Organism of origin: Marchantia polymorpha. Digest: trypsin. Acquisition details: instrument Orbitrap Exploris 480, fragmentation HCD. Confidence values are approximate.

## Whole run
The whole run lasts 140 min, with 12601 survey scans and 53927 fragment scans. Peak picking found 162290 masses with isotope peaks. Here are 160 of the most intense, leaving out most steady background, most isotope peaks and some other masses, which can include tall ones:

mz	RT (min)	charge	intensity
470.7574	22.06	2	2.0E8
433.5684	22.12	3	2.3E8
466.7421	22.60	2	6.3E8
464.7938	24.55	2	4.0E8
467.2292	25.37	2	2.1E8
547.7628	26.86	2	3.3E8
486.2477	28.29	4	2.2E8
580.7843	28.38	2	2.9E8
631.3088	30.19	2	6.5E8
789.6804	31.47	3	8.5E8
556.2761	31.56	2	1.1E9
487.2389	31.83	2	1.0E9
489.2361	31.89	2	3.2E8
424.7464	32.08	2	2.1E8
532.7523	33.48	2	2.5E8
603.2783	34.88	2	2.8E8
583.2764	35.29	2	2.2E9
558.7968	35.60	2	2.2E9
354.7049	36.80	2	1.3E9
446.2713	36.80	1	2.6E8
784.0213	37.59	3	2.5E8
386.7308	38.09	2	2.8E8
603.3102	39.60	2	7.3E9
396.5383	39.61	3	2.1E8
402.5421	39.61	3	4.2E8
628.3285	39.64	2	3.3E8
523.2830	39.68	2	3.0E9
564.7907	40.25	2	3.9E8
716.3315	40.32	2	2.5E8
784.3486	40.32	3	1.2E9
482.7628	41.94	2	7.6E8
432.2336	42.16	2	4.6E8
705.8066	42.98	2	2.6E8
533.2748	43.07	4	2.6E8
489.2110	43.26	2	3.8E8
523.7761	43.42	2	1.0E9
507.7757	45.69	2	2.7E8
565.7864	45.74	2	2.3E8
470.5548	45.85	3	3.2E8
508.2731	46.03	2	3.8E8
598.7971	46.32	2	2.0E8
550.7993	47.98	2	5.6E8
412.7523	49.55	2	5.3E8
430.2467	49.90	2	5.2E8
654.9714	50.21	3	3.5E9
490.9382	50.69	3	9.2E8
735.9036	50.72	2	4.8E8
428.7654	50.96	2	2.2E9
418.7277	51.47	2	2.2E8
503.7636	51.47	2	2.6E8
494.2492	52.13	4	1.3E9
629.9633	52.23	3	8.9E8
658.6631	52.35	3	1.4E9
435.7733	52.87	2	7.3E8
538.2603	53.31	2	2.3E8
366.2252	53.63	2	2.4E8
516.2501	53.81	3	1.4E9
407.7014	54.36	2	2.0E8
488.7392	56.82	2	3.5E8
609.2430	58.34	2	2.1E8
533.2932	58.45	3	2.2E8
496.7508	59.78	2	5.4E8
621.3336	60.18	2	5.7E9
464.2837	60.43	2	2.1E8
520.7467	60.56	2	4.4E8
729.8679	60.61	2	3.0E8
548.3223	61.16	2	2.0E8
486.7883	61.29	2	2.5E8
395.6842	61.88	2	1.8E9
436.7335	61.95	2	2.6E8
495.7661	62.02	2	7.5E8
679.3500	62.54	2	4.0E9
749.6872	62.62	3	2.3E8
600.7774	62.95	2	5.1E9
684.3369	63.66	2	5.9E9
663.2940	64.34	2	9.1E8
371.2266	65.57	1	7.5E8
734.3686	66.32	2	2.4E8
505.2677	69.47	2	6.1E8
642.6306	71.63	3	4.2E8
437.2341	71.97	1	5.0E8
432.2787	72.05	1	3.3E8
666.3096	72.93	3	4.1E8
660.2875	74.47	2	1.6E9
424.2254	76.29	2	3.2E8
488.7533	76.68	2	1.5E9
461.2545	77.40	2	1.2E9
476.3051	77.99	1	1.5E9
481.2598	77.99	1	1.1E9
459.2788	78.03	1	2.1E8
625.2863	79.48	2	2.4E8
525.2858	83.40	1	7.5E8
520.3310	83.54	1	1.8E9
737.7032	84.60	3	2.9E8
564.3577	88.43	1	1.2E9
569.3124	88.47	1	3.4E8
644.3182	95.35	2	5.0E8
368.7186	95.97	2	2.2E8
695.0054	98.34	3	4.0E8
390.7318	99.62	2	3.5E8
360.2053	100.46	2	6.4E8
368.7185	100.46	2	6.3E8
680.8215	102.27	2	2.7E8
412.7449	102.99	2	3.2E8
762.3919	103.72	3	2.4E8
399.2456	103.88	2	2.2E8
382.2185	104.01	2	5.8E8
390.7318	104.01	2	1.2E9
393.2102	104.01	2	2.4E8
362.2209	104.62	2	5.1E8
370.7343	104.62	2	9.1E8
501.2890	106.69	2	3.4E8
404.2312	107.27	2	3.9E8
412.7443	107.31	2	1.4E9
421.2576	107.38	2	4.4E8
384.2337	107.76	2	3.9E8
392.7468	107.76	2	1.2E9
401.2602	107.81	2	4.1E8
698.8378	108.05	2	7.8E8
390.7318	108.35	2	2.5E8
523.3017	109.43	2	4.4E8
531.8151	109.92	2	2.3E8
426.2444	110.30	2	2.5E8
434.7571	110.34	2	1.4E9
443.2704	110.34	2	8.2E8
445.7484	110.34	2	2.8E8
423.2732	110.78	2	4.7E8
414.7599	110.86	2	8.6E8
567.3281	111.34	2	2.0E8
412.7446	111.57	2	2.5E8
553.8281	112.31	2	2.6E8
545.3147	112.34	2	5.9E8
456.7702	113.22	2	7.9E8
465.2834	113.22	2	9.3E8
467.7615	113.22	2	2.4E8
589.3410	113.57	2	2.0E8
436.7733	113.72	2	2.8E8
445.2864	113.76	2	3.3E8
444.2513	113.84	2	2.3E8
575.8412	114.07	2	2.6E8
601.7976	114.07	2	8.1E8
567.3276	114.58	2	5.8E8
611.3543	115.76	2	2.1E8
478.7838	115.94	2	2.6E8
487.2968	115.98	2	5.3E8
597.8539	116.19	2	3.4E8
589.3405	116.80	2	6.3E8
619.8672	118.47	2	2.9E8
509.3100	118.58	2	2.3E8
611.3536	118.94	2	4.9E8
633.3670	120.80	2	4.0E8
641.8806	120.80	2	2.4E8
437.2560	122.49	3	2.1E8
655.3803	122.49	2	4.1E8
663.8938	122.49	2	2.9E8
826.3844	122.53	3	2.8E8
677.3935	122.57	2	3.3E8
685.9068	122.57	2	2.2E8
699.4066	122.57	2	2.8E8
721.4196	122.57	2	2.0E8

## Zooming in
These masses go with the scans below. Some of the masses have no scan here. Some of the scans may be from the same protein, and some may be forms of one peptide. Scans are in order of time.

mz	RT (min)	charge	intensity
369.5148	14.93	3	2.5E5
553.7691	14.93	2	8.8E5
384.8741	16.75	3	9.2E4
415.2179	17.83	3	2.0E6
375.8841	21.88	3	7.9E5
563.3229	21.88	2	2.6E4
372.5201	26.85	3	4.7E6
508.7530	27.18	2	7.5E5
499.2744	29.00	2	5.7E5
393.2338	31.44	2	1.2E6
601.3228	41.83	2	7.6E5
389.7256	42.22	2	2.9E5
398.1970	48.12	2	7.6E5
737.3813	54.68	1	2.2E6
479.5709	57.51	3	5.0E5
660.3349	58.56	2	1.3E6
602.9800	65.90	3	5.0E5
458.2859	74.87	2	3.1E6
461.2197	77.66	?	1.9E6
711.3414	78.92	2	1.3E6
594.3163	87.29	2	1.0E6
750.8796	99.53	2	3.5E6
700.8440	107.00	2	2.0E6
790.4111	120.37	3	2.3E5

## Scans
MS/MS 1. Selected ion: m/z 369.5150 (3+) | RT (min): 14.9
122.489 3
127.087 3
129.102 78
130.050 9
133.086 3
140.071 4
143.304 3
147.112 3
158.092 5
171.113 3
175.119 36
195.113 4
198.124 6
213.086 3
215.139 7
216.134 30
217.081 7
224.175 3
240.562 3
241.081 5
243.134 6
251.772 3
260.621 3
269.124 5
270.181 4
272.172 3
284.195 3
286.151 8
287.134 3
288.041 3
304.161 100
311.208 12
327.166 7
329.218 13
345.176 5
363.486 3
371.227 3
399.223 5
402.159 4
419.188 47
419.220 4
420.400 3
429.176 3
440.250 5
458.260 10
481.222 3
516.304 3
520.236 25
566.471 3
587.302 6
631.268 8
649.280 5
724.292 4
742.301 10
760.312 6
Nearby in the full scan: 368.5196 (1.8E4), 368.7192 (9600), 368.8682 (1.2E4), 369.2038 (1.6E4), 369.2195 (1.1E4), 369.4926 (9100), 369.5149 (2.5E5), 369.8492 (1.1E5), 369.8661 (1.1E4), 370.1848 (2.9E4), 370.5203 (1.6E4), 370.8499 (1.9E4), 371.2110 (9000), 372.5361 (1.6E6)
Best match: SKIEETDER
Est. probability: 0.99
Assigned peaks:
122.489 3 none
127.087 3 none
129.102 78 none
130.050 9 none
133.086 3 none
140.071 4 none
143.304 3 none
147.112 3 none
158.092 5 y1-NH3
171.113 3 none
175.119 36 y1
195.113 4 none
198.124 6 b2-H2O
213.086 3 none
215.139 7 IE-CO internal
216.134 30 b2
217.081 7 TD internal
224.175 3 none
240.562 3 none
241.081 5 none
243.134 6 IE internal
251.772 3 none
260.621 3 y4 2+
269.124 5 none
270.181 4 none
272.172 3 none
284.195 3 none
286.151 8 y2-H2O
287.134 3 y2-NH3
288.041 3 none
304.161 100 y2
311.208 12 b3-H2O
327.166 7 none
329.218 13 b3
345.176 5 none
363.486 3 none
371.227 3 KIE internal
399.223 5 none
402.159 4 y3-NH3
419.188 47 y3
419.220 4 none
420.400 3 none
429.176 3 none
440.250 5 b4-H2O
458.260 10 b4
481.222 3 none
516.304 3 none
520.236 25 y4
566.471 3 none
587.302 6 b5
631.268 8 y5-H2O
649.280 5 y5
724.292 4 none
742.301 10 none
760.312 6 y6-H2O

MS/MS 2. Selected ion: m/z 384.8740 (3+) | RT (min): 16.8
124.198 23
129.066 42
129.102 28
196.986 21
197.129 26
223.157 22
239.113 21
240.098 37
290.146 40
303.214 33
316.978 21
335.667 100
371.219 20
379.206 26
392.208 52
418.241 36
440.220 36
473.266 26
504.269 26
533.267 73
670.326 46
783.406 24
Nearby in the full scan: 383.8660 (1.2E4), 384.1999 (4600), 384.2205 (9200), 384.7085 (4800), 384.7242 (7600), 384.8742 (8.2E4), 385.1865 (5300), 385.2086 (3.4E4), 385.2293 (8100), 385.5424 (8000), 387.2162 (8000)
Best match: QQLLHDDRK
Est. probability: 0.99
Assigned peaks:
124.198 23 none
129.066 42 none
129.102 28 y1-H2O
196.986 21 none
197.129 26 none
223.157 22 none
239.113 21 b2-H2O
240.098 37 b2-NH3
290.146 40 none
303.214 33 y2
316.978 21 none
335.667 100 y5 2+
371.219 20 none
379.206 26 none
392.208 52 y6 2+
418.241 36 y3
440.220 36 none
473.266 26 none
504.269 26 y8-NH3 2+
533.267 73 y4
670.326 46 y5
783.406 24 y6

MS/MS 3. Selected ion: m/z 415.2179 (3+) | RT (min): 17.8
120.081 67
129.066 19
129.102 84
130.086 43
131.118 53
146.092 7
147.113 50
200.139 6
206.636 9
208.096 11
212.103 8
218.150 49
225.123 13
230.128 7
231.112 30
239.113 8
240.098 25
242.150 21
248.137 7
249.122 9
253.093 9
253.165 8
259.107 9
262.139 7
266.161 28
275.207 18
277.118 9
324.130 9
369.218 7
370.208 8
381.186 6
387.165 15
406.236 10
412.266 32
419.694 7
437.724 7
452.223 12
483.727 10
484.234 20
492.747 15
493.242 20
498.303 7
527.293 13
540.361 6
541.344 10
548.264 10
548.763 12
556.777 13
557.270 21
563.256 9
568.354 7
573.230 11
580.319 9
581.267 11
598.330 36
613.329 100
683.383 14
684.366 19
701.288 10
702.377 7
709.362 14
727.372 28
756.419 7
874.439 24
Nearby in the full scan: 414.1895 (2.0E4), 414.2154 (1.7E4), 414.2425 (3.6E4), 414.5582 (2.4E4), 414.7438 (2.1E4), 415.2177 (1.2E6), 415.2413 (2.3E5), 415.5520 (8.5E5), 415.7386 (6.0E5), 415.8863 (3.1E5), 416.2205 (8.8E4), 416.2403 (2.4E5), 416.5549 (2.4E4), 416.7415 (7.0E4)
Best match: LQQFEADHKK
Est. probability: 0.99
Assigned peaks:
120.081 67 Imm-F
129.066 19 none
129.102 84 y1-H2O
130.086 43 y1-NH3
131.118 53 none
146.092 7 none
147.113 50 y1
200.139 6 none
206.636 9 y3 2+
208.096 11 none
212.103 8 none
218.150 49 none
225.123 13 b2-NH3
230.128 7 none
231.112 30 none
239.113 8 none
240.098 25 none
242.150 21 b2
248.137 7 none
249.122 9 none
253.093 9 none
253.165 8 none
259.107 9 none
262.139 7 none
266.161 28 none
275.207 18 y2
277.118 9 none
324.130 9 ADH internal
369.218 7 none
370.208 8 b3
381.186 6 DHK internal
387.165 15 none
406.236 10 none
412.266 32 y3
419.694 7 none
437.724 7 y7 2+
452.223 12 ADHK internal
483.727 10 none
484.234 20 none
492.747 15 y8-H2O 2+
493.242 20 y8-NH3 2+
498.303 7 none
527.293 13 y4
540.361 6 none
541.344 10 none
548.264 10 none
548.763 12 none
556.777 13 y9-H2O 2+
557.270 21 y9-NH3 2+
563.256 9 none
568.354 7 none
573.230 11 none
580.319 9 y5-H2O
581.267 11 none
598.330 36 y5
613.329 100 none
683.383 14 none
684.366 19 none
701.288 10 none
702.377 7 none
709.362 14 y6-H2O
727.372 28 y6
756.419 7 none
874.439 24 y7

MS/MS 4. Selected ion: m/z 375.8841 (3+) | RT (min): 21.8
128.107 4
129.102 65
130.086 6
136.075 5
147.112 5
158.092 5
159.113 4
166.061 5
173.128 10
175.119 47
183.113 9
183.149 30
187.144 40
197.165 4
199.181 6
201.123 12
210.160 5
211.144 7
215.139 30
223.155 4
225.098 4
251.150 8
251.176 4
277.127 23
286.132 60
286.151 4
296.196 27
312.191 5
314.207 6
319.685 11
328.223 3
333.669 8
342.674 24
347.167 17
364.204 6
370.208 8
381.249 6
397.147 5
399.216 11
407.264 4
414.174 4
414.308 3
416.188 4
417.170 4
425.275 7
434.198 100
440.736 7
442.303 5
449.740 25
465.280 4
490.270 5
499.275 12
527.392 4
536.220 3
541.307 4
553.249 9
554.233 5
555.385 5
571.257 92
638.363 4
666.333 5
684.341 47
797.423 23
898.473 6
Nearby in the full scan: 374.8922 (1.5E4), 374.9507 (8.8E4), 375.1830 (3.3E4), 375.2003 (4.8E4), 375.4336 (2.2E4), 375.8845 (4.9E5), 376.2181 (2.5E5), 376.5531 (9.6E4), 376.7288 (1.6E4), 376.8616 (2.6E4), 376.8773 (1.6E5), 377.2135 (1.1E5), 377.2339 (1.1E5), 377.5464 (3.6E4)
Best match: KVTLIHSGDR
Est. probability: 0.99
Assigned peaks:
128.107 4 none
129.102 65 none
130.086 6 none
136.075 5 none
147.112 5 none
158.092 5 y1-NH3
159.113 4 none
166.061 5 none
173.128 10 VT-CO internal
175.119 47 y1
183.113 9 VT-H2O internal
183.149 30 none
187.144 40 TL-CO internal
197.165 4 none
199.181 6 none
201.123 12 VT internal
210.160 5 b2-H2O
211.144 7 b2-NH3
215.139 30 TL internal
223.155 4 IH-CO internal
225.098 4 HS internal
251.150 8 IH internal
251.176 4 none
277.127 23 y5-H2O 2+
286.132 60 y5 2+
286.151 4 none
296.196 27 VTL-H2O internal
312.191 5 b3-NH3
314.207 6 VTL internal
319.685 11 none
328.223 3 TLI internal
333.669 8 y6-H2O 2+
342.674 24 y6 2+
347.167 17 y3
364.204 6 none
370.208 8 precursor-NH3 3+
381.249 6 none
397.147 5 HSGD internal
399.216 11 y7 2+
407.264 4 none
414.174 4 none
414.308 3 a4
416.188 4 y4-H2O
417.170 4 y4-NH3
425.275 7 b4-NH3
434.198 100 y4
440.736 7 y8-H2O 2+
442.303 5 b4
449.740 25 y8 2+
465.280 4 TLIH internal
490.270 5 y9-H2O 2+
499.275 12 y9 2+
527.392 4 a5
536.220 3 none
541.307 4 none
553.249 9 y5-H2O
554.233 5 y5-NH3
555.385 5 b5
571.257 92 y5
638.363 4 none
666.333 5 y6-H2O
684.341 47 y6
797.423 23 y7
898.473 6 y8

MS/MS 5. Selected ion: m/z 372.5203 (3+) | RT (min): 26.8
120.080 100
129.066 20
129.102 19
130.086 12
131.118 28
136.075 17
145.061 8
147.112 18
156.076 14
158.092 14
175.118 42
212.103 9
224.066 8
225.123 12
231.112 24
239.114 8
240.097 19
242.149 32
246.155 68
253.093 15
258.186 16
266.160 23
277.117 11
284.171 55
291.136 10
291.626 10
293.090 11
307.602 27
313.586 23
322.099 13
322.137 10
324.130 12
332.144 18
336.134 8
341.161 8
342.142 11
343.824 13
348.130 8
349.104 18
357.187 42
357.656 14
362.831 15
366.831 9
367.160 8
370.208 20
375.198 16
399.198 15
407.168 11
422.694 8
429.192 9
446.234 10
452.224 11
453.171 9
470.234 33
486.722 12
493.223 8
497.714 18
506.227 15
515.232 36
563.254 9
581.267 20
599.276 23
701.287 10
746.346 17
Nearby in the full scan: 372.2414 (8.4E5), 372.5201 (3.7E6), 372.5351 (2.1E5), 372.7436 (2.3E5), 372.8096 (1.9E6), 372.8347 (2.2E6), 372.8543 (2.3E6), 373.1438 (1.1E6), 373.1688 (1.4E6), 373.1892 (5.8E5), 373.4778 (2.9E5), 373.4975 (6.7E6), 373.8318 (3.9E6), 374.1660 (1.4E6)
Compared with scan 3, the neutral mass is about 128.09 Da lighter. Shared peaks include that scan's b2, b3 and y1. Shifted by that mass: scan 3's y3 to 284.17 (y2 here), y4 to 399.20 (y3 here), y5 to 470.23 (y4 here), y6 to 599.28 (y5 here), y7 to 746.35 (y6 here).
Best match: LQQFEADHK
Est. probability: 0.99
Assigned peaks:
120.080 100 Imm-F
129.066 20 none
129.102 19 y1-H2O
130.086 12 y1-NH3
131.118 28 none
136.075 17 none
145.061 8 none
147.112 18 y1
156.076 14 none
158.092 14 none
175.118 42 none
212.103 9 none
224.066 8 none
225.123 12 b2-NH3
231.112 24 none
239.114 8 none
240.097 19 none
242.149 32 b2
246.155 68 none
253.093 15 none
258.186 16 none
266.160 23 y2-H2O
277.117 11 none
284.171 55 y2
291.136 10 y5-H2O 2+
291.626 10 y5-NH3 2+
293.090 11 none
307.602 27 none
313.586 23 none
322.099 13 none
322.137 10 none
324.130 12 ADH internal
332.144 18 none
336.134 8 none
341.161 8 none
342.142 11 none
343.824 13 none
348.130 8 none
349.104 18 none
357.187 42 none
357.656 14 none
362.831 15 none
366.831 9 none
367.160 8 none
370.208 20 b3
375.198 16 none
399.198 15 y3
407.168 11 none
422.694 8 none
429.192 9 y7-NH3 2+
446.234 10 none
452.224 11 y4-H2O
453.171 9 EADH internal
470.234 33 y4
486.722 12 none
493.223 8 y8-NH3 2+
497.714 18 none
506.227 15 none
515.232 36 none
563.254 9 none
581.267 20 y5-H2O
599.276 23 y5
701.287 10 none
746.346 17 y6

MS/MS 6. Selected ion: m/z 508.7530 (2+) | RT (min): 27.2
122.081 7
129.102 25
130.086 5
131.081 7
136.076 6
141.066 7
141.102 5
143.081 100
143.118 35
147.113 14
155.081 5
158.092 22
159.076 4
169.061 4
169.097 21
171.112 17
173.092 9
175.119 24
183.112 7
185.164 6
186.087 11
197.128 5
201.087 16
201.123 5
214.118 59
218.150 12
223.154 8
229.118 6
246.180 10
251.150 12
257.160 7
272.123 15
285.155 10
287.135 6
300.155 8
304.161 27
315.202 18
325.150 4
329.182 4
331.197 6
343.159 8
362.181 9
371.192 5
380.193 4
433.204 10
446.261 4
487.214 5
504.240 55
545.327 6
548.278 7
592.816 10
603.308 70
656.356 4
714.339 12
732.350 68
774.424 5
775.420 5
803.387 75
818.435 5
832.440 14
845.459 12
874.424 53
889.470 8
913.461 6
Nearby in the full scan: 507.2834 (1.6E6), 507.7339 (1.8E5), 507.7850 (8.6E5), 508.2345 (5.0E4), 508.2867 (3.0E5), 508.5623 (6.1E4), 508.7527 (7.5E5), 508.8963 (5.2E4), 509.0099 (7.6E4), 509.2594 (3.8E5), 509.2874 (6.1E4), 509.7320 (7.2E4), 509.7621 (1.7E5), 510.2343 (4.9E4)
Best match: AAAAEVAEER
Est. probability: 0.99
Assigned peaks:
122.081 7 none
129.102 25 none
130.086 5 none
131.081 7 none
136.076 6 none
141.066 7 none
141.102 5 none
143.081 100 b2
143.118 35 VA-CO internal
147.113 14 none
155.081 5 none
158.092 22 y1-NH3
159.076 4 none
169.061 4 none
169.097 21 none
171.112 17 VA internal
173.092 9 AE-CO internal
175.119 24 y1
183.112 7 none
185.164 6 none
186.087 11 none
197.128 5 none
201.087 16 AE internal
201.123 5 EV-CO internal
214.118 59 b3
218.150 12 none
223.154 8 none
229.118 6 EV internal
246.180 10 none
251.150 12 none
257.160 7 a4
272.123 15 AAE internal
285.155 10 b4
287.135 6 y2-NH3
300.155 8 AEV internal
304.161 27 y2
315.202 18 none
325.150 4 none
329.182 4 none
331.197 6 none
343.159 8 AAAE internal
362.181 9 none
371.192 5 AAEV internal
380.193 4 none
433.204 10 y3
446.261 4 none
487.214 5 y4-NH3
504.240 55 y4
545.327 6 none
548.278 7 none
592.816 10 none
603.308 70 y5
656.356 4 none
714.339 12 y6-H2O
732.350 68 y6
774.424 5 none
775.420 5 none
803.387 75 y7
818.435 5 none
832.440 14 none
845.459 12 none
874.424 53 y8
889.470 8 none
913.461 6 none

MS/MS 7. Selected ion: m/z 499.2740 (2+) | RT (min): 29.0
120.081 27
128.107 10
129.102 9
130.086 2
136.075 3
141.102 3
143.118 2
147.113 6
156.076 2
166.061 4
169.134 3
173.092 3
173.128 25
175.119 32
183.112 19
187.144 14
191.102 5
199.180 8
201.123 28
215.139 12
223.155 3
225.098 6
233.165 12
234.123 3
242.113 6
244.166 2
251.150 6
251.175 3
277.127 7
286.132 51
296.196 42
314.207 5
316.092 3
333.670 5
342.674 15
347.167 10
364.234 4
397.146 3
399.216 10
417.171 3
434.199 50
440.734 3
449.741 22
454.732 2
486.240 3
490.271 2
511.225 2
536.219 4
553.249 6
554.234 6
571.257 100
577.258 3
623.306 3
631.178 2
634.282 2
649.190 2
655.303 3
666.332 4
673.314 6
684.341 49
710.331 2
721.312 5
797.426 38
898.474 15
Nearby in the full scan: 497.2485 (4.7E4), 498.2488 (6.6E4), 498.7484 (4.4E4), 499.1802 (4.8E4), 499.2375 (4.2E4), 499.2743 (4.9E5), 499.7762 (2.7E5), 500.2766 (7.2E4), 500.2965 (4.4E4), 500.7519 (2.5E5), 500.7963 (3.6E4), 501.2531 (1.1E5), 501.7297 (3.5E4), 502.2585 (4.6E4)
Relative to scan 4, this peptide measures about 128.10 Da lighter. Shared peaks include that scan's y5, y5 2+, y6, y6 2+, y7, y7 2+, y8 and y8 2+. Moved by the same mass: scan 4's b4 to 314.21 (b3 here).
Best match: VTLIHSGDR
Est. probability: 0.99
Assigned peaks:
120.081 27 none
128.107 10 none
129.102 9 none
130.086 2 none
136.075 3 none
141.102 3 none
143.118 2 none
147.113 6 none
156.076 2 none
166.061 4 none
169.134 3 none
173.092 3 none
173.128 25 a2
175.119 32 y1
183.112 19 b2-H2O
187.144 14 TL-CO internal
191.102 5 none
199.180 8 none
201.123 28 b2
215.139 12 TL internal
223.155 3 IH-CO internal
225.098 6 HS internal
233.165 12 none
234.123 3 none
242.113 6 none
244.166 2 none
251.150 6 IH internal
251.175 3 none
277.127 7 y5-H2O 2+
286.132 51 y5 2+
296.196 42 b3-H2O
314.207 5 b3
316.092 3 none
333.670 5 y6-H2O 2+
342.674 15 y6 2+
347.167 10 y3
364.234 4 LIH internal
397.146 3 HSGD internal
399.216 10 y7 2+
417.171 3 y4-NH3
434.199 50 y4
440.734 3 y8-H2O 2+
449.741 22 y8 2+
454.732 2 none
486.240 3 none
490.271 2 precursor-H2O 2+
511.225 2 none
536.219 4 none
553.249 6 y5-H2O
554.234 6 y5-NH3
571.257 100 y5
577.258 3 none
623.306 3 none
631.178 2 none
634.282 2 none
649.190 2 none
655.303 3 none
666.332 4 y6-H2O
673.314 6 none
684.341 49 y6
710.331 2 none
721.312 5 none
797.426 38 y7
898.474 15 y8

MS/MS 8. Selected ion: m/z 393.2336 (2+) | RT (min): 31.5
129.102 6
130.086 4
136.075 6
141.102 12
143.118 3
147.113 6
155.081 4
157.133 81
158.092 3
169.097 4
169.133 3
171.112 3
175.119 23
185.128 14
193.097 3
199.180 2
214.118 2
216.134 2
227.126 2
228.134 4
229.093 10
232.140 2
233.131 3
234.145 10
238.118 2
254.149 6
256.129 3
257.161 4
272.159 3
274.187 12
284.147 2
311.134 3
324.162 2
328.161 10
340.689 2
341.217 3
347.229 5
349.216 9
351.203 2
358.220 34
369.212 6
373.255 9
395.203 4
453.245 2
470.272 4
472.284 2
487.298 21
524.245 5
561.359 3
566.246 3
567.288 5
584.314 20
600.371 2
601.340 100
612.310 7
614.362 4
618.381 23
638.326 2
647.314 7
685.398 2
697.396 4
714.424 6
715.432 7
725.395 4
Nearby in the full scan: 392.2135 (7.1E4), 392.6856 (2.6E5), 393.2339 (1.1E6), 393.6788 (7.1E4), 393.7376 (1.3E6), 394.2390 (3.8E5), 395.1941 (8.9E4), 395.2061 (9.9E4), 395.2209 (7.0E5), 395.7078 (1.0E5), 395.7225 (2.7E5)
Best match: ALNNVVR
Est. probability: 0.99
Assigned peaks:
129.102 6 none
130.086 4 none
136.075 6 none
141.102 12 none
143.118 3 none
147.113 6 none
155.081 4 none
157.133 81 a2
158.092 3 y1-NH3
169.097 4 none
169.133 3 none
171.112 3 none
175.119 23 y1
185.128 14 b2
193.097 3 none
199.180 2 none
214.118 2 NV internal
216.134 2 none
227.126 2 none
228.134 4 LN internal
229.093 10 NN internal
232.140 2 none
233.131 3 none
234.145 10 none
238.118 2 none
254.149 6 none
256.129 3 none
257.161 4 y2-NH3
272.159 3 none
274.187 12 y2
284.147 2 none
311.134 3 none
324.162 2 none
328.161 10 NNV internal
340.689 2 none
341.217 3 none
347.229 5 none
349.216 9 none
351.203 2 none
358.220 34 none
369.212 6 none
373.255 9 y3
395.203 4 b4-H2O
453.245 2 none
470.272 4 y4-NH3
472.284 2 none
487.298 21 y4
524.245 5 none
561.359 3 none
566.246 3 none
567.288 5 none
584.314 20 y5-NH3
600.371 2 none
601.340 100 y5
612.310 7 none
614.362 4 none
618.381 23 none
638.326 2 none
647.314 7 none
685.398 2 none
697.396 4 y6-NH3
714.424 6 y6
715.432 7 none
725.395 4 none

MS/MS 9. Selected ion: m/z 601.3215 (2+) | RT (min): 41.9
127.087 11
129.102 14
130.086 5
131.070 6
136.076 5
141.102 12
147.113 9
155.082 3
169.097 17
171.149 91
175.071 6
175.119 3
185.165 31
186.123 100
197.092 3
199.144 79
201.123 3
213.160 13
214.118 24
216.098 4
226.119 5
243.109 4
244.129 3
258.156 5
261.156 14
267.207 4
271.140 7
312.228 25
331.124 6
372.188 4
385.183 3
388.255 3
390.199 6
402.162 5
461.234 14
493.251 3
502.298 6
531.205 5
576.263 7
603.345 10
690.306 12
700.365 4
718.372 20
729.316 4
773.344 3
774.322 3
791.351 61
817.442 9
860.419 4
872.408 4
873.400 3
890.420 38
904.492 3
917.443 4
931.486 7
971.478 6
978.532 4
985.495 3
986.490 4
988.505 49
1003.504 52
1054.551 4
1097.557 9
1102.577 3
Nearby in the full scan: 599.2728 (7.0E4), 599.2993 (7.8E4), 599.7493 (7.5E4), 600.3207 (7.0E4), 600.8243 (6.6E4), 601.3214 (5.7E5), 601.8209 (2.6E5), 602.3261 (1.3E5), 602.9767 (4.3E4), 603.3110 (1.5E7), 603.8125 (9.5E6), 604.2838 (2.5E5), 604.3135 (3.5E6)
Best match: VVLVTNDAENK
Est. probability: 0.99
Assigned peaks:
127.087 11 none
129.102 14 y1-H2O
130.086 5 y1-NH3
131.070 6 none
136.076 5 none
141.102 12 none
147.113 9 y1
155.082 3 none
169.097 17 none
171.149 91 a2
175.071 6 none
175.119 3 none
185.165 31 VL-CO internal
186.123 100 none
197.092 3 none
199.144 79 b2
201.123 3 VT internal
213.160 13 VL internal
214.118 24 none
216.098 4 TN internal
226.119 5 none
243.109 4 none
244.129 3 y2-NH3
258.156 5 none
261.156 14 y2
267.207 4 none
271.140 7 none
312.228 25 b3
331.124 6 TND internal
372.188 4 y3-H2O
385.183 3 none
388.255 3 none
390.199 6 y3
402.162 5 TNDA internal
461.234 14 y4
493.251 3 y9-H2O 2+
502.298 6 none
531.205 5 none
576.263 7 y5
603.345 10 none
690.306 12 y6
700.365 4 none
718.372 20 none
729.316 4 none
773.344 3 y7-H2O
774.322 3 y7-NH3
791.351 61 y7
817.442 9 none
860.419 4 none
872.408 4 y8-H2O
873.400 3 y8-NH3
890.420 38 y8
904.492 3 none
917.443 4 none
931.486 7 none
971.478 6 none
978.532 4 none
985.495 3 y9-H2O
986.490 4 none
988.505 49 none
1003.504 52 y9
1054.551 4 none
1097.557 9 none
1102.577 3 y10

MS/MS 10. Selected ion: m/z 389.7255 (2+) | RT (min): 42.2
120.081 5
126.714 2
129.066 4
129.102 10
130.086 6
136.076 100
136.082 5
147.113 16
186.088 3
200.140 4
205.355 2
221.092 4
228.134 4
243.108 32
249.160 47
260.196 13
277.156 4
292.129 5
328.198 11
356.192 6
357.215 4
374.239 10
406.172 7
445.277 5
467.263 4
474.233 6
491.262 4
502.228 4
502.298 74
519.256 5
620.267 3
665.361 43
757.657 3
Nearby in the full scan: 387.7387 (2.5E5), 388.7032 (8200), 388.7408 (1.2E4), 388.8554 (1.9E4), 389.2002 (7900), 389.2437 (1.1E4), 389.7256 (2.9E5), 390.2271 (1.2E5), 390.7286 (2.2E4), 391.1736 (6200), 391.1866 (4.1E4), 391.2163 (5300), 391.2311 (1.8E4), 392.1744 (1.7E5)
Best match: LYGANLK
Est. probability: 0.99
Assigned peaks:
120.081 5 none
126.714 2 none
129.066 4 GA internal
129.102 10 y1-H2O
130.086 6 y1-NH3
136.076 100 Imm-Y
136.082 5 none
147.113 16 y1
186.088 3 AN internal
200.140 4 NL-CO internal
205.355 2 none
221.092 4 YG internal
228.134 4 NL internal
243.108 32 GAN internal
249.160 47 a2
260.196 13 y2
277.156 4 b2
292.129 5 YGA internal
328.198 11 none
356.192 6 GANL internal
357.215 4 y3-NH3
374.239 10 y3
406.172 7 YGAN internal
445.277 5 y4
467.263 4 none
474.233 6 none
491.262 4 a5
502.228 4 b5-NH3
502.298 74 y5
519.256 5 b5
620.267 3 none
665.361 43 y6
757.657 3 none

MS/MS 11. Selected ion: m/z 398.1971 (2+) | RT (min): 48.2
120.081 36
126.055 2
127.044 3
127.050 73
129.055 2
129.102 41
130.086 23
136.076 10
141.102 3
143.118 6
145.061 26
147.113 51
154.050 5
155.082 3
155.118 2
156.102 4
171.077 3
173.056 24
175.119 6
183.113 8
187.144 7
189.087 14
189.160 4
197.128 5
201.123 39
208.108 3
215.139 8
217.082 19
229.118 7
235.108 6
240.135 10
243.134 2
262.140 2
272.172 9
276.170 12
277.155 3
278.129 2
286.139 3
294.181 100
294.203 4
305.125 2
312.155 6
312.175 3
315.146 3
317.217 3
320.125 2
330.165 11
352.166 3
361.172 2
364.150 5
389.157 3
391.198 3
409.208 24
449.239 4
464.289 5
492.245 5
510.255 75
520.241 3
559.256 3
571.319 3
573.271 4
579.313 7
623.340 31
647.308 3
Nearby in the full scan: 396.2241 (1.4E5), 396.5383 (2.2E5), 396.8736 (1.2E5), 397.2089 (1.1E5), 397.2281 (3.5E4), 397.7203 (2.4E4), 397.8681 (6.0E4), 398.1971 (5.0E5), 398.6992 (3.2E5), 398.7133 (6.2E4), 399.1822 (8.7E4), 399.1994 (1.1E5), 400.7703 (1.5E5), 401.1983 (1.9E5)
Best match: GDITDFK
Est. probability: 0.98
Assigned peaks:
120.081 36 Imm-F
126.055 2 none
127.044 3 none
127.050 73 none
129.055 2 none
129.102 41 y1-H2O
130.086 23 y1-NH3
136.076 10 none
141.102 3 none
143.118 6 none
145.061 26 a2
147.113 51 y1
154.050 5 none
155.082 3 none
155.118 2 none
156.102 4 none
171.077 3 none
173.056 24 b2
175.119 6 none
183.113 8 none
187.144 7 IT-CO internal
189.087 14 TD-CO internal
189.160 4 none
197.128 5 IT-H2O internal
201.123 39 DI-CO internal
208.108 3 none
215.139 8 IT internal
217.082 19 TD internal
229.118 7 DI internal
235.108 6 none
240.135 10 none
243.134 2 none
262.140 2 none
272.172 9 none
276.170 12 y2-H2O
277.155 3 y2-NH3
278.129 2 none
286.139 3 b3
294.181 100 y2
294.203 4 none
305.125 2 none
312.155 6 DIT-H2O internal
312.175 3 y5 2+
315.146 3 none
317.217 3 none
320.125 2 none
330.165 11 DIT internal
352.166 3 none
361.172 2 y6-NH3 2+
364.150 5 TDF internal
389.157 3 none
391.198 3 y3-H2O
409.208 24 y3
449.239 4 none
464.289 5 none
492.245 5 y4-H2O
510.255 75 y4
520.241 3 none
559.256 3 none
571.319 3 none
573.271 4 none
579.313 7 none
623.340 31 y5
647.308 3 none

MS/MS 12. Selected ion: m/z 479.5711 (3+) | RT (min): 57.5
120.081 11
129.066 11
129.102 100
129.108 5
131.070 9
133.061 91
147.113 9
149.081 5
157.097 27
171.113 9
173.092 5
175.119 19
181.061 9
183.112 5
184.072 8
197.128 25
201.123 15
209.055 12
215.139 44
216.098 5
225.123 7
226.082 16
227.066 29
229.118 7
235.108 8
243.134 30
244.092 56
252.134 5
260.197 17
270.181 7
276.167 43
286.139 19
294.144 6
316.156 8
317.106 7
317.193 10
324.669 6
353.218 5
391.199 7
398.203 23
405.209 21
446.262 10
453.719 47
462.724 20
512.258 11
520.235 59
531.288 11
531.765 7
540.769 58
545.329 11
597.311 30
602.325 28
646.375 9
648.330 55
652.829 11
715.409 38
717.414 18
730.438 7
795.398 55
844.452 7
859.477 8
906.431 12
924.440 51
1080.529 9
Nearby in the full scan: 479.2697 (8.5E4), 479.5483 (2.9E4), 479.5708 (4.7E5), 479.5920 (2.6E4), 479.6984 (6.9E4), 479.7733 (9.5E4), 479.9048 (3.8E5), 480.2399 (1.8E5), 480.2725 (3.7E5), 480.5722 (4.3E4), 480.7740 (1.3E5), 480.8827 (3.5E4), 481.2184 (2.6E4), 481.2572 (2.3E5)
Best match: DQLGVEFKDETR
Est. probability: 0.99
Assigned peaks:
120.081 11 Imm-F
129.066 11 none
129.102 100 GV-CO internal
129.108 5 none
131.070 9 none
133.061 91 none
147.113 9 none
149.081 5 none
157.097 27 GV internal
171.113 9 LG internal
173.092 5 none
175.119 19 y1
181.061 9 none
183.112 5 none
184.072 8 none
197.128 25 none
201.123 15 VE-CO internal
209.055 12 none
215.139 44 none
216.098 5 a2
225.123 7 none
226.082 16 b2-H2O
227.066 29 b2-NH3
229.118 7 VE internal
235.108 8 none
243.134 30 none
244.092 56 b2
252.134 5 none
260.197 17 none
270.181 7 LGV internal
276.167 43 y2
286.139 19 GVE internal
294.144 6 none
316.156 8 y5-NH3 2+
317.106 7 none
317.193 10 none
324.669 6 y5 2+
353.218 5 none
391.199 7 FKD internal
398.203 23 y6 2+
405.209 21 y3
446.262 10 none
453.719 47 y7-H2O 2+
462.724 20 y7 2+
512.258 11 y8 2+
520.235 59 y4
531.288 11 none
531.765 7 y9-H2O 2+
540.769 58 y9 2+
545.329 11 none
597.311 30 y10 2+
602.325 28 none
646.375 9 none
648.330 55 y5
652.829 11 y11-NH3 2+
715.409 38 none
717.414 18 none
730.438 7 none
795.398 55 y6
844.452 7 none
859.477 8 none
906.431 12 y7-H2O
924.440 51 y7
1080.529 9 y9

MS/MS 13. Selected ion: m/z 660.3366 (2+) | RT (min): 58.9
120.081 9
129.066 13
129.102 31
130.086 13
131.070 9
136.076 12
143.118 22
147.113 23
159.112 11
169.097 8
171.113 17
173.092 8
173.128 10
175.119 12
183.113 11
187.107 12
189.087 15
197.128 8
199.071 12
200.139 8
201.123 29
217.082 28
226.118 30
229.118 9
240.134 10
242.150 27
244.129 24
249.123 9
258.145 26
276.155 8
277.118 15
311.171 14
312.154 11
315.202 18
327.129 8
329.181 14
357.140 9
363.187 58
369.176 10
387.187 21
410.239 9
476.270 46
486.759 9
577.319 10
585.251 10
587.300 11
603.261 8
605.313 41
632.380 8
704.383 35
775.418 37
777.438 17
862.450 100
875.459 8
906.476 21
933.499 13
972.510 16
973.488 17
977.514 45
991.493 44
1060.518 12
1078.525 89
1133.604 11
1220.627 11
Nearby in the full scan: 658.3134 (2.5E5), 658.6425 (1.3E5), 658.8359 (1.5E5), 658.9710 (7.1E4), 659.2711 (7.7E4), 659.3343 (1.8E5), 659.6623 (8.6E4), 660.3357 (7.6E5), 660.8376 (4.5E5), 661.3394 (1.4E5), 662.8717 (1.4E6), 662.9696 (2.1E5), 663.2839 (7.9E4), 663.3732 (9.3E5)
Best match: AGLSESAVEISEK
Est. probability: 0.99
Assigned peaks:
120.081 9 none
129.066 13 b2
129.102 31 y1-H2O
130.086 13 y1-NH3
131.070 9 none
136.076 12 none
143.118 22 GL-CO internal
147.113 23 y1
159.112 11 none
169.097 8 none
171.113 17 GL internal
173.092 8 none
173.128 10 LS-CO internal
175.119 12 none
183.113 11 LS-H2O internal
187.107 12 none
189.087 15 SE-CO internal
197.128 8 none
199.071 12 SE-H2O internal
200.139 8 none
201.123 29 LS internal
217.082 28 SE internal
226.118 30 none
229.118 9 VE internal
240.134 10 none
242.150 27 b3
244.129 24 none
249.123 9 none
258.145 26 y2-H2O
276.155 8 y2
277.118 15 none
311.171 14 b4-H2O
312.154 11 none
315.202 18 none
327.129 8 none
329.181 14 b4
357.140 9 none
363.187 58 y3
369.176 10 none
387.187 21 GLSE internal
410.239 9 none
476.270 46 y4
486.759 9 none
577.319 10 none
585.251 10 none
587.300 11 y5-H2O
603.261 8 none
605.313 41 y5
632.380 8 none
704.383 35 y6
775.418 37 y7
777.438 17 none
862.450 100 y8
875.459 8 none
906.476 21 none
933.499 13 none
972.510 16 none
973.488 17 y9-H2O
977.514 45 none
991.493 44 y9
1060.518 12 y10-H2O
1078.525 89 y10
1133.604 11 none
1220.627 11 none

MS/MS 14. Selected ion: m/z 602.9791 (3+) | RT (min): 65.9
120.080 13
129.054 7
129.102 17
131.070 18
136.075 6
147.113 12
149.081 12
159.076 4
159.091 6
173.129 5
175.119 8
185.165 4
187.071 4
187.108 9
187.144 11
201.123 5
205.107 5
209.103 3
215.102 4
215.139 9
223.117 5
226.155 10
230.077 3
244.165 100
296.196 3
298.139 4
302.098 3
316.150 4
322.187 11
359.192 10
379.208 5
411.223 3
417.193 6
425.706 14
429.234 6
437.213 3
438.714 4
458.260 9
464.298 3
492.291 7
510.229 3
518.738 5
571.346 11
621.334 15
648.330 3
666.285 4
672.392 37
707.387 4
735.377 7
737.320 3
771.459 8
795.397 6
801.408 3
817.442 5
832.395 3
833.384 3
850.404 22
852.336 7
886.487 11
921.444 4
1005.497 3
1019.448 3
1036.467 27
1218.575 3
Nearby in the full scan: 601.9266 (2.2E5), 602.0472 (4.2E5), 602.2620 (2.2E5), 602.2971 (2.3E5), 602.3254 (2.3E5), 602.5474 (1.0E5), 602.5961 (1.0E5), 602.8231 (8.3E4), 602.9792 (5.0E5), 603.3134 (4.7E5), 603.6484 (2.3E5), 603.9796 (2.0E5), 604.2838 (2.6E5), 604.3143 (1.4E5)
Best match: LAHGLENDADVTLVDPK
Est. probability: 0.99
Assigned peaks:
120.080 13 none
129.054 7 none
129.102 17 y1-H2O
131.070 18 none
136.075 6 none
147.113 12 y1
149.081 12 none
159.076 4 DA-CO internal
159.091 6 none
173.129 5 VT-CO internal
175.119 8 none
185.165 4 none
187.071 4 DA internal
187.108 9 DV-CO internal
187.144 11 TL-CO internal
201.123 5 VT internal
205.107 5 none
209.103 3 AH internal
215.102 4 DV internal
215.139 9 TL internal
223.117 5 none
226.155 10 y2-H2O
230.077 3 ND internal
244.165 100 y2
296.196 3 none
298.139 4 DVT-H2O internal
302.098 3 DAD internal
316.150 4 DVT internal
322.187 11 b3
359.192 10 y3
379.208 5 b4
411.223 3 none
417.193 6 b8-NH3 2+
425.706 14 b8 2+
429.234 6 DVTL internal
437.213 3 HGLE internal
438.714 4 none
458.260 9 y4
464.298 3 a5
492.291 7 b5
510.229 3 b10-NH3 2+
518.738 5 b10 2+
571.346 11 y5
621.334 15 b6
648.330 3 none
666.285 4 none
672.392 37 y6
707.387 4 a7
735.377 7 b7
737.320 3 none
771.459 8 y7
795.397 6 none
801.408 3 none
817.442 5 none
832.395 3 b8-H2O
833.384 3 b8-NH3
850.404 22 b8
852.336 7 none
886.487 11 y8
921.444 4 b9
1005.497 3 none
1019.448 3 b10-NH3
1036.467 27 b10
1218.575 3 b12-H2O

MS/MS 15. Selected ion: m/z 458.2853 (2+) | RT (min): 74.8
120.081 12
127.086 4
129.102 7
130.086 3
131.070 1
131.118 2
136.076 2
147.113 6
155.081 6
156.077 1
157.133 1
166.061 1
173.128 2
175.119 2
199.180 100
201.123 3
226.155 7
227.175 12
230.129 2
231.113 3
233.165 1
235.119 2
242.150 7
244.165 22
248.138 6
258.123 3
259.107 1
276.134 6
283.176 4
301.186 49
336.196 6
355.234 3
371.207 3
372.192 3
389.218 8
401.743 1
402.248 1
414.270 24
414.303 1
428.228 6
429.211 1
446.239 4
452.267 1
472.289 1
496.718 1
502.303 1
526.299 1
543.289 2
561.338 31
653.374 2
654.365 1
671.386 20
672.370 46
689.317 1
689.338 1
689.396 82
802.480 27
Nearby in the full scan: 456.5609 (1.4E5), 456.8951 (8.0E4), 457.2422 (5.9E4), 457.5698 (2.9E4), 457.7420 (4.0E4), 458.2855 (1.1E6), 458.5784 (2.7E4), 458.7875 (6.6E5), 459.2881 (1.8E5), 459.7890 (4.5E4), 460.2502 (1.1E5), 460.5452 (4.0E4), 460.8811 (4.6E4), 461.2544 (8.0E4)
Best match: LIQFLGPK
Est. probability: 0.99
Assigned peaks:
120.081 12 Imm-F
127.086 4 GP-CO internal
129.102 7 y1-H2O
130.086 3 y1-NH3
131.070 1 none
131.118 2 none
136.076 2 none
147.113 6 y1
155.081 6 GP internal
156.077 1 none
157.133 1 none
166.061 1 none
173.128 2 none
175.119 2 none
199.180 100 a2
201.123 3 none
226.155 7 y2-H2O
227.175 12 b2
230.129 2 none
231.113 3 none
233.165 1 none
235.119 2 none
242.150 7 IQ internal
244.165 22 y2
248.138 6 QF-CO internal
258.123 3 none
259.107 1 none
276.134 6 QF internal
283.176 4 y3-H2O
301.186 49 y3
336.196 6 none
355.234 3 b3
371.207 3 none
372.192 3 none
389.218 8 IQF internal
401.743 1 y7 2+
402.248 1 none
414.270 24 y4
414.303 1 none
428.228 6 none
429.211 1 none
446.239 4 QFLG internal
452.267 1 none
472.289 1 none
496.718 1 none
502.303 1 b4
526.299 1 none
543.289 2 none
561.338 31 y5
653.374 2 none
654.365 1 none
671.386 20 none
672.370 46 y6-NH3
689.317 1 none
689.338 1 none
689.396 82 y6
802.480 27 y7

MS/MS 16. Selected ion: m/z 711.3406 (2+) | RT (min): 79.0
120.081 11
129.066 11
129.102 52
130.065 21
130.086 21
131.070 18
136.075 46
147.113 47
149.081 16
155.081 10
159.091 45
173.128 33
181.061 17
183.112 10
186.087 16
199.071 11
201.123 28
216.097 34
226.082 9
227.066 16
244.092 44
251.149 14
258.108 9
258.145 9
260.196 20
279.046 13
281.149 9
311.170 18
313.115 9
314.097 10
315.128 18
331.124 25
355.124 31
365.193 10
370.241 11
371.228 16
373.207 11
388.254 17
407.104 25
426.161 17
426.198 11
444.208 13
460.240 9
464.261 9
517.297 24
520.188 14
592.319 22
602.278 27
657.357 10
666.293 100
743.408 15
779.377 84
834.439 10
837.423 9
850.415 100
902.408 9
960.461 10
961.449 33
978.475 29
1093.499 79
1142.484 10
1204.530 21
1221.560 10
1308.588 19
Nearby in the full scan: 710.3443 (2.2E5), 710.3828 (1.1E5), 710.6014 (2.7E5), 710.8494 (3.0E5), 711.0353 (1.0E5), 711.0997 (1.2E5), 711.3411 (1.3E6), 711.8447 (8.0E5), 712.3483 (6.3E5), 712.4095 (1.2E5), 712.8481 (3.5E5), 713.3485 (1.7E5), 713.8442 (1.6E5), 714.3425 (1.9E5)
Best match: LSQDQALC[Methylthio]EQLK
Est. probability: 0.99
Assigned peaks:
120.081 11 none
129.066 11 none
129.102 52 y1-H2O
130.065 21 none
130.086 21 y1-NH3
131.070 18 none
136.075 46 none
147.113 47 y1
149.081 16 none
155.081 10 none
159.091 45 none
173.128 33 a2
181.061 17 none
183.112 10 b2-H2O
186.087 16 none
199.071 11 none
201.123 28 b2
216.097 34 SQ internal
226.082 9 none
227.066 16 none
244.092 44 QD internal
251.149 14 none
258.108 9 EQ internal
258.145 9 none
260.196 20 y2
279.046 13 C[Methylthio]E internal
281.149 9 none
311.170 18 b3-H2O
313.115 9 SQD-H2O internal
314.097 10 none
315.128 18 DQA internal
331.124 25 SQD internal
355.124 31 none
365.193 10 none
370.241 11 y3-H2O
371.228 16 y3-NH3
373.207 11 none
388.254 17 y3
407.104 25 C[Methylthio]EQ internal
426.161 17 none
426.198 11 b4-H2O
444.208 13 b4
460.240 9 none
464.261 9 none
517.297 24 y4
520.188 14 LC[Methylthio]EQ internal
592.319 22 none
602.278 27 y10-H2O 2+
657.357 10 none
666.293 100 y5
743.408 15 none
779.377 84 y6
834.439 10 none
837.423 9 none
850.415 100 y7
902.408 9 none
960.461 10 y8-H2O
961.449 33 y8-NH3
978.475 29 y8
1093.499 79 y9
1142.484 10 none
1204.530 21 y10-NH3
1221.560 10 y10
1308.588 19 y11

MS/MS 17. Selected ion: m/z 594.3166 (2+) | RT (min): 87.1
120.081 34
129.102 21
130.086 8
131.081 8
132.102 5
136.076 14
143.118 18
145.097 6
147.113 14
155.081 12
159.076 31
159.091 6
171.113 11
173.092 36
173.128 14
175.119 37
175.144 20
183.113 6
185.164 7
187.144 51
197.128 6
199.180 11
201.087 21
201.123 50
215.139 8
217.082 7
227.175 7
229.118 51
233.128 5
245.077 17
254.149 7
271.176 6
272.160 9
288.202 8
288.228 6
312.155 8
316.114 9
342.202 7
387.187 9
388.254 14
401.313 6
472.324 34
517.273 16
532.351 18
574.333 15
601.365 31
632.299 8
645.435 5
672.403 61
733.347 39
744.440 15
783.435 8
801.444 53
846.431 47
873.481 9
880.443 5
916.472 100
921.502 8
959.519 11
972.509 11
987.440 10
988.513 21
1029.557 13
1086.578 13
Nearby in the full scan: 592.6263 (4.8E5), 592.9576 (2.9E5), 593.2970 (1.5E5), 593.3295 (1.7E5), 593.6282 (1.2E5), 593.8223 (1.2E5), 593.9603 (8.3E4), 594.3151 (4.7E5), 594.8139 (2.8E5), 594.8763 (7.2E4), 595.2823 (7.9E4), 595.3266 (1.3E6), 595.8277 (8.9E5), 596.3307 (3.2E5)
Best match: TGLDEAEALIR
Est. probability: 0.99
Assigned peaks:
120.081 34 none
129.102 21 none
130.086 8 none
131.081 8 a2
132.102 5 none
136.076 14 none
143.118 18 none
145.097 6 none
147.113 14 none
155.081 12 none
159.076 31 b2
159.091 6 none
171.113 11 none
173.092 36 none
173.128 14 none
175.119 37 y1
175.144 20 none
183.113 6 none
185.164 7 none
187.144 51 none
197.128 6 none
199.180 11 none
201.087 21 none
201.123 50 none
215.139 8 none
217.082 7 none
227.175 7 none
229.118 51 none
233.128 5 none
245.077 17 none
254.149 7 b3-H2O
271.176 6 y2-NH3
272.160 9 b3
288.202 8 y2
288.228 6 none
312.155 8 none
316.114 9 DEA internal
342.202 7 none
387.187 9 b4
388.254 14 none
401.313 6 none
472.324 34 y4
517.273 16 none
532.351 18 none
574.333 15 none
601.365 31 y5
632.299 8 none
645.435 5 none
672.403 61 y6
733.347 39 none
744.440 15 none
783.435 8 y7-H2O
801.444 53 y7
846.431 47 none
873.481 9 none
880.443 5 none
916.472 100 y8
921.502 8 none
959.519 11 none
972.509 11 none
987.440 10 none
988.513 21 none
1029.557 13 y9
1086.578 13 y10

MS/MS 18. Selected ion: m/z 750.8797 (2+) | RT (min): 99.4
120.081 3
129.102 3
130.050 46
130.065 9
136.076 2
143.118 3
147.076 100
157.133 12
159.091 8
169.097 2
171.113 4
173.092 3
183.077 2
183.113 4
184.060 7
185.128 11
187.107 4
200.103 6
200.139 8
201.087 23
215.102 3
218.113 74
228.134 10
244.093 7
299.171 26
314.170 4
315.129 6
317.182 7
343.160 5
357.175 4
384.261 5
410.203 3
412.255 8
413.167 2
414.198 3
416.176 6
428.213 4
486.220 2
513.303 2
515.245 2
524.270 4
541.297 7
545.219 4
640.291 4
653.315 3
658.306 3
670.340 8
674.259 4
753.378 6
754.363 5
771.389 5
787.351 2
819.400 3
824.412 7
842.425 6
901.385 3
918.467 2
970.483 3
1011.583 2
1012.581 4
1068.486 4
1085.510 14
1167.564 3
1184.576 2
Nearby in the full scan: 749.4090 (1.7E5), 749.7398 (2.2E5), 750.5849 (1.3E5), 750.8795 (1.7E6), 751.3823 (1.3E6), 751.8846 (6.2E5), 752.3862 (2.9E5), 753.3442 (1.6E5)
Best match: ALNLEETAQDVVAQ
Est. probability: 0.99
Assigned peaks:
120.081 3 none
129.102 3 none
130.050 46 y1-NH3
130.065 9 none
136.076 2 none
143.118 3 VA-CO internal
147.076 100 y1
157.133 12 a2
159.091 8 none
169.097 2 none
171.113 4 VA internal
173.092 3 TA internal
183.077 2 none
183.113 4 none
184.060 7 none
185.128 11 b2
187.107 4 DV-CO internal
200.103 6 y2-H2O
200.139 8 LN-CO internal
201.087 23 y2-NH3
215.102 3 DV internal
218.113 74 y2
228.134 10 LN internal
244.093 7 QD internal
299.171 26 b3
314.170 4 DVV internal
315.129 6 AQD internal
317.182 7 y3
343.160 5 QDV internal
357.175 4 NLE internal
384.261 5 a4
410.203 3 none
412.255 8 b4
413.167 2 none
414.198 3 AQDV internal
416.176 6 TAQD internal
428.213 4 none
486.220 2 NLEE internal
513.303 2 a5
515.245 2 none
524.270 4 b5-NH3
541.297 7 b5
545.219 4 none
640.291 4 none
653.315 3 b6-NH3
658.306 3 none
670.340 8 b6
674.259 4 none
753.378 6 b7-H2O
754.363 5 b7-NH3
771.389 5 b7
787.351 2 none
819.400 3 none
824.412 7 b8-H2O
842.425 6 b8
901.385 3 none
918.467 2 none
970.483 3 b9
1011.583 2 none
1012.581 4 none
1068.486 4 b10-NH3
1085.510 14 b10
1167.564 3 none
1184.576 2 b11

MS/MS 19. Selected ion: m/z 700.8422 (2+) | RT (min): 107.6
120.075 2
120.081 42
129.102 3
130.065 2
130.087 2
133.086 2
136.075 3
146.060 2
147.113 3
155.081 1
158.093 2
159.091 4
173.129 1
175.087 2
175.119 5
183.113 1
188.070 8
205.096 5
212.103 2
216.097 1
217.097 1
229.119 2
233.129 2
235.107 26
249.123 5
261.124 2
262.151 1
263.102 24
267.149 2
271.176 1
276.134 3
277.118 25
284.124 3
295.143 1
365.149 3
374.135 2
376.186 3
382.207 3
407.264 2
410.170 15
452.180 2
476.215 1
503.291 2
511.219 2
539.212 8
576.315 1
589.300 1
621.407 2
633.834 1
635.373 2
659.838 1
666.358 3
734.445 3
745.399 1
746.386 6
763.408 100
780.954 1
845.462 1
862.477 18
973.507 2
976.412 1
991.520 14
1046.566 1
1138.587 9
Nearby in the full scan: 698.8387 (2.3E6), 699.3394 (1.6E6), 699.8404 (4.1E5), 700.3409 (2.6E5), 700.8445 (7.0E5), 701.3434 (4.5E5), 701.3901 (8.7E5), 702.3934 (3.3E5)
Best match: DFFEVPYSQLR
Est. probability: 0.99
Assigned peaks:
120.075 2 none
120.081 42 Imm-F
129.102 3 none
130.065 2 none
130.087 2 none
133.086 2 none
136.075 3 Imm-Y
146.060 2 none
147.113 3 none
155.081 1 none
158.093 2 y1-NH3
159.091 4 none
173.129 1 none
175.087 2 none
175.119 5 y1
183.113 1 none
188.070 8 none
205.096 5 none
212.103 2 none
216.097 1 SQ internal
217.097 1 none
229.119 2 EV internal
233.129 2 PY-CO internal
235.107 26 a2
249.123 5 FE-CO internal
261.124 2 PY internal
262.151 1 none
263.102 24 b2
267.149 2 FF-CO internal
271.176 1 y2-NH3
276.134 3 none
277.118 25 FE internal
284.124 3 none
295.143 1 FF internal
365.149 3 none
374.135 2 none
376.186 3 FEV internal
382.207 3 y6 2+
407.264 2 none
410.170 15 b3
452.180 2 none
476.215 1 PYSQ internal
503.291 2 y4
511.219 2 a4
539.212 8 b4
576.315 1 none
589.300 1 PYSQL internal
621.407 2 none
633.834 1 none
635.373 2 none
659.838 1 none
666.358 3 y5
734.445 3 none
745.399 1 y6-H2O
746.386 6 y6-NH3
763.408 100 y6
780.954 1 none
845.462 1 none
862.477 18 y7
973.507 2 y8-H2O
976.412 1 none
991.520 14 y8
1046.566 1 none
1138.587 9 y9

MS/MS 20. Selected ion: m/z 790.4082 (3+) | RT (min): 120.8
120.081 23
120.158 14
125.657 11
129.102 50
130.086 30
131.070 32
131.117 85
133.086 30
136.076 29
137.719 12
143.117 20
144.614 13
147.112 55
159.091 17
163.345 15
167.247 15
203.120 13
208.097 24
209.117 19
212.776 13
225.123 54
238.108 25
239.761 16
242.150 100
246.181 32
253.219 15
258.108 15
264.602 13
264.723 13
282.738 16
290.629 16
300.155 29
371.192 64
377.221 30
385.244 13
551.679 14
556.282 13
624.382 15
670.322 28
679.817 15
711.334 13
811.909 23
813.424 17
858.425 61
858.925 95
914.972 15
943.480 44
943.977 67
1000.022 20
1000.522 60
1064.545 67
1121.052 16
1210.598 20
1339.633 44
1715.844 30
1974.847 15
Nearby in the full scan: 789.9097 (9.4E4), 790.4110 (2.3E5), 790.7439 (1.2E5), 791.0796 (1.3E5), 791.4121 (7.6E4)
Best match: LQELGIPFLRPSDYYAEMVK
Est. probability: 0.90
Assigned peaks:
120.081 23 Imm-F
120.158 14 none
125.657 11 none
129.102 50 y1-H2O
130.086 30 y1-NH3
131.070 32 none
131.117 85 none
133.086 30 none
136.076 29 Imm-Y
137.719 12 none
143.117 20 none
144.614 13 none
147.112 55 y1
159.091 17 none
163.345 15 none
167.247 15 none
203.120 13 none
208.097 24 none
209.117 19 none
212.776 13 none
225.123 54 b2-NH3
238.108 25 none
239.761 16 none
242.150 100 b2
246.181 32 y2
253.219 15 none
258.108 15 QE internal
264.602 13 none
264.723 13 none
282.738 16 none
290.629 16 none
300.155 29 ELG internal
371.192 64 b3
377.221 30 y3
385.244 13 none
551.679 14 none
556.282 13 none
624.382 15 none
670.322 28 none
679.817 15 y11 2+
711.334 13 none
811.909 23 none
813.424 17 none
858.425 61 y14 2+
858.925 95 y14 2+ M+1
914.972 15 y15 2+
943.480 44 y16 2+
943.977 67 y16 2+ M+1
1000.022 20 y17 2+
1000.522 60 none
1064.545 67 y18 2+
1121.052 16 none
1210.598 20 none
1339.633 44 none
1715.844 30 y14
1974.847 15 none

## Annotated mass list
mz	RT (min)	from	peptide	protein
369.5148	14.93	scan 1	SKIEETDER	Uncharacterized protein (A0A176VU92)
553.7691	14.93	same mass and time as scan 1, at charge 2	SKIEETDER	Uncharacterized protein (A0A176VU92)
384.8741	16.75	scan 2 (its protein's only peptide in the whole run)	QQLLHDDRK	Uncharacterized protein (A0A176VWU3) (rests on one peptide)
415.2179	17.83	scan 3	LQQFEADHKK	FAD/NAD(P)-binding domain-containing protein (A0AAF6B495)
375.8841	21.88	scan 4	KVTLIHSGDR	FAD/NAD(P)-binding domain-containing protein (A0AAF6B495)
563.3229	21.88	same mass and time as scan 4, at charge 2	KVTLIHSGDR	FAD/NAD(P)-binding domain-containing protein (A0AAF6B495)
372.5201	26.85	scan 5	LQQFEADHK	FAD/NAD(P)-binding domain-containing protein (A0AAF6B495)
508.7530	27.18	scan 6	AAAAEVAEER	Large ribosomal subunit protein uL5c (A0A176VLP2)
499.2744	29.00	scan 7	VTLIHSGDR	FAD/NAD(P)-binding domain-containing protein (A0AAF6B495)
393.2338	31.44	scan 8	ALNNVVR	UspA domain-containing protein (A0A176W1T9)
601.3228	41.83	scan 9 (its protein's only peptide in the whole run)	VVLVTNDAENK	Uncharacterized protein (A0A176VBZ3) (rests on one peptide)
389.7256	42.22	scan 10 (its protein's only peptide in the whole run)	LYGANLK	Potassium channel tetramerisation-type BTB domain-containing protein (A0A176VI80) (rests on one peptide)
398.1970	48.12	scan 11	GDITDFK	FAD/NAD(P)-binding domain-containing protein (A0AAF6B495)
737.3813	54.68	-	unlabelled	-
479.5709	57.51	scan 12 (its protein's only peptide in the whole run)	DQLGVEFKDETR	ABC transporter domain-containing protein (A0A176VC15) (rests on one peptide)
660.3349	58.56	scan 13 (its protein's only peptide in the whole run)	AGLSESAVEISEK	glycine--tRNA ligase (A0A176VQ75) (rests on one peptide)
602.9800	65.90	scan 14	LAHGLENDADVTLVDPK	FAD/NAD(P)-binding domain-containing protein (A0AAF6B495)
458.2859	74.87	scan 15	LIQFLGPK	FAD/NAD(P)-binding domain-containing protein (A0AAF6B495)
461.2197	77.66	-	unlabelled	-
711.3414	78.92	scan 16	LSQDQALC[Methylthio]EQLK	UspA domain-containing protein (A0A176W1T9)
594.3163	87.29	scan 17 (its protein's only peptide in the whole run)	TGLDEAEALIR	Vesicle transport v-SNARE N-terminal domain-containing protein (A0AAF6APK3) (rests on one peptide)
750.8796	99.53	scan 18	ALNLEETAQDVVAQ	Selenoprotein H (A0A176VHG2)
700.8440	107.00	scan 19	DFFEVPYSQLR	FAD/NAD(P)-binding domain-containing protein (A0AAF6B495)
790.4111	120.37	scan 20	LQELGIPFLRPSDYYAEMVK	Uncharacterized protein (A0A176VU92)

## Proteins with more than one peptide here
- Scans 1 and 20: 2 peptides of Uncharacterized protein (AXG93_4625s1090, A0A176VU92). These scans cover residues 101-120 and 137-145 of its 292 residues.
- Scans 3, 4, 5, 7, 11, 14, 15 and 19: 8 peptides of FAD/NAD(P)-binding domain-containing protein (Mp_3g24240, A0AAF6B495). These scans cover residues 20-47, 115-124, 155-172 and 264-270 of its 357 residues.
- Scans 8 and 16: 2 peptides of UspA domain-containing protein (AXG93_3817s1360, A0A176W1T9). These scans cover residues 173-179 and 227-238 of its 313 residues.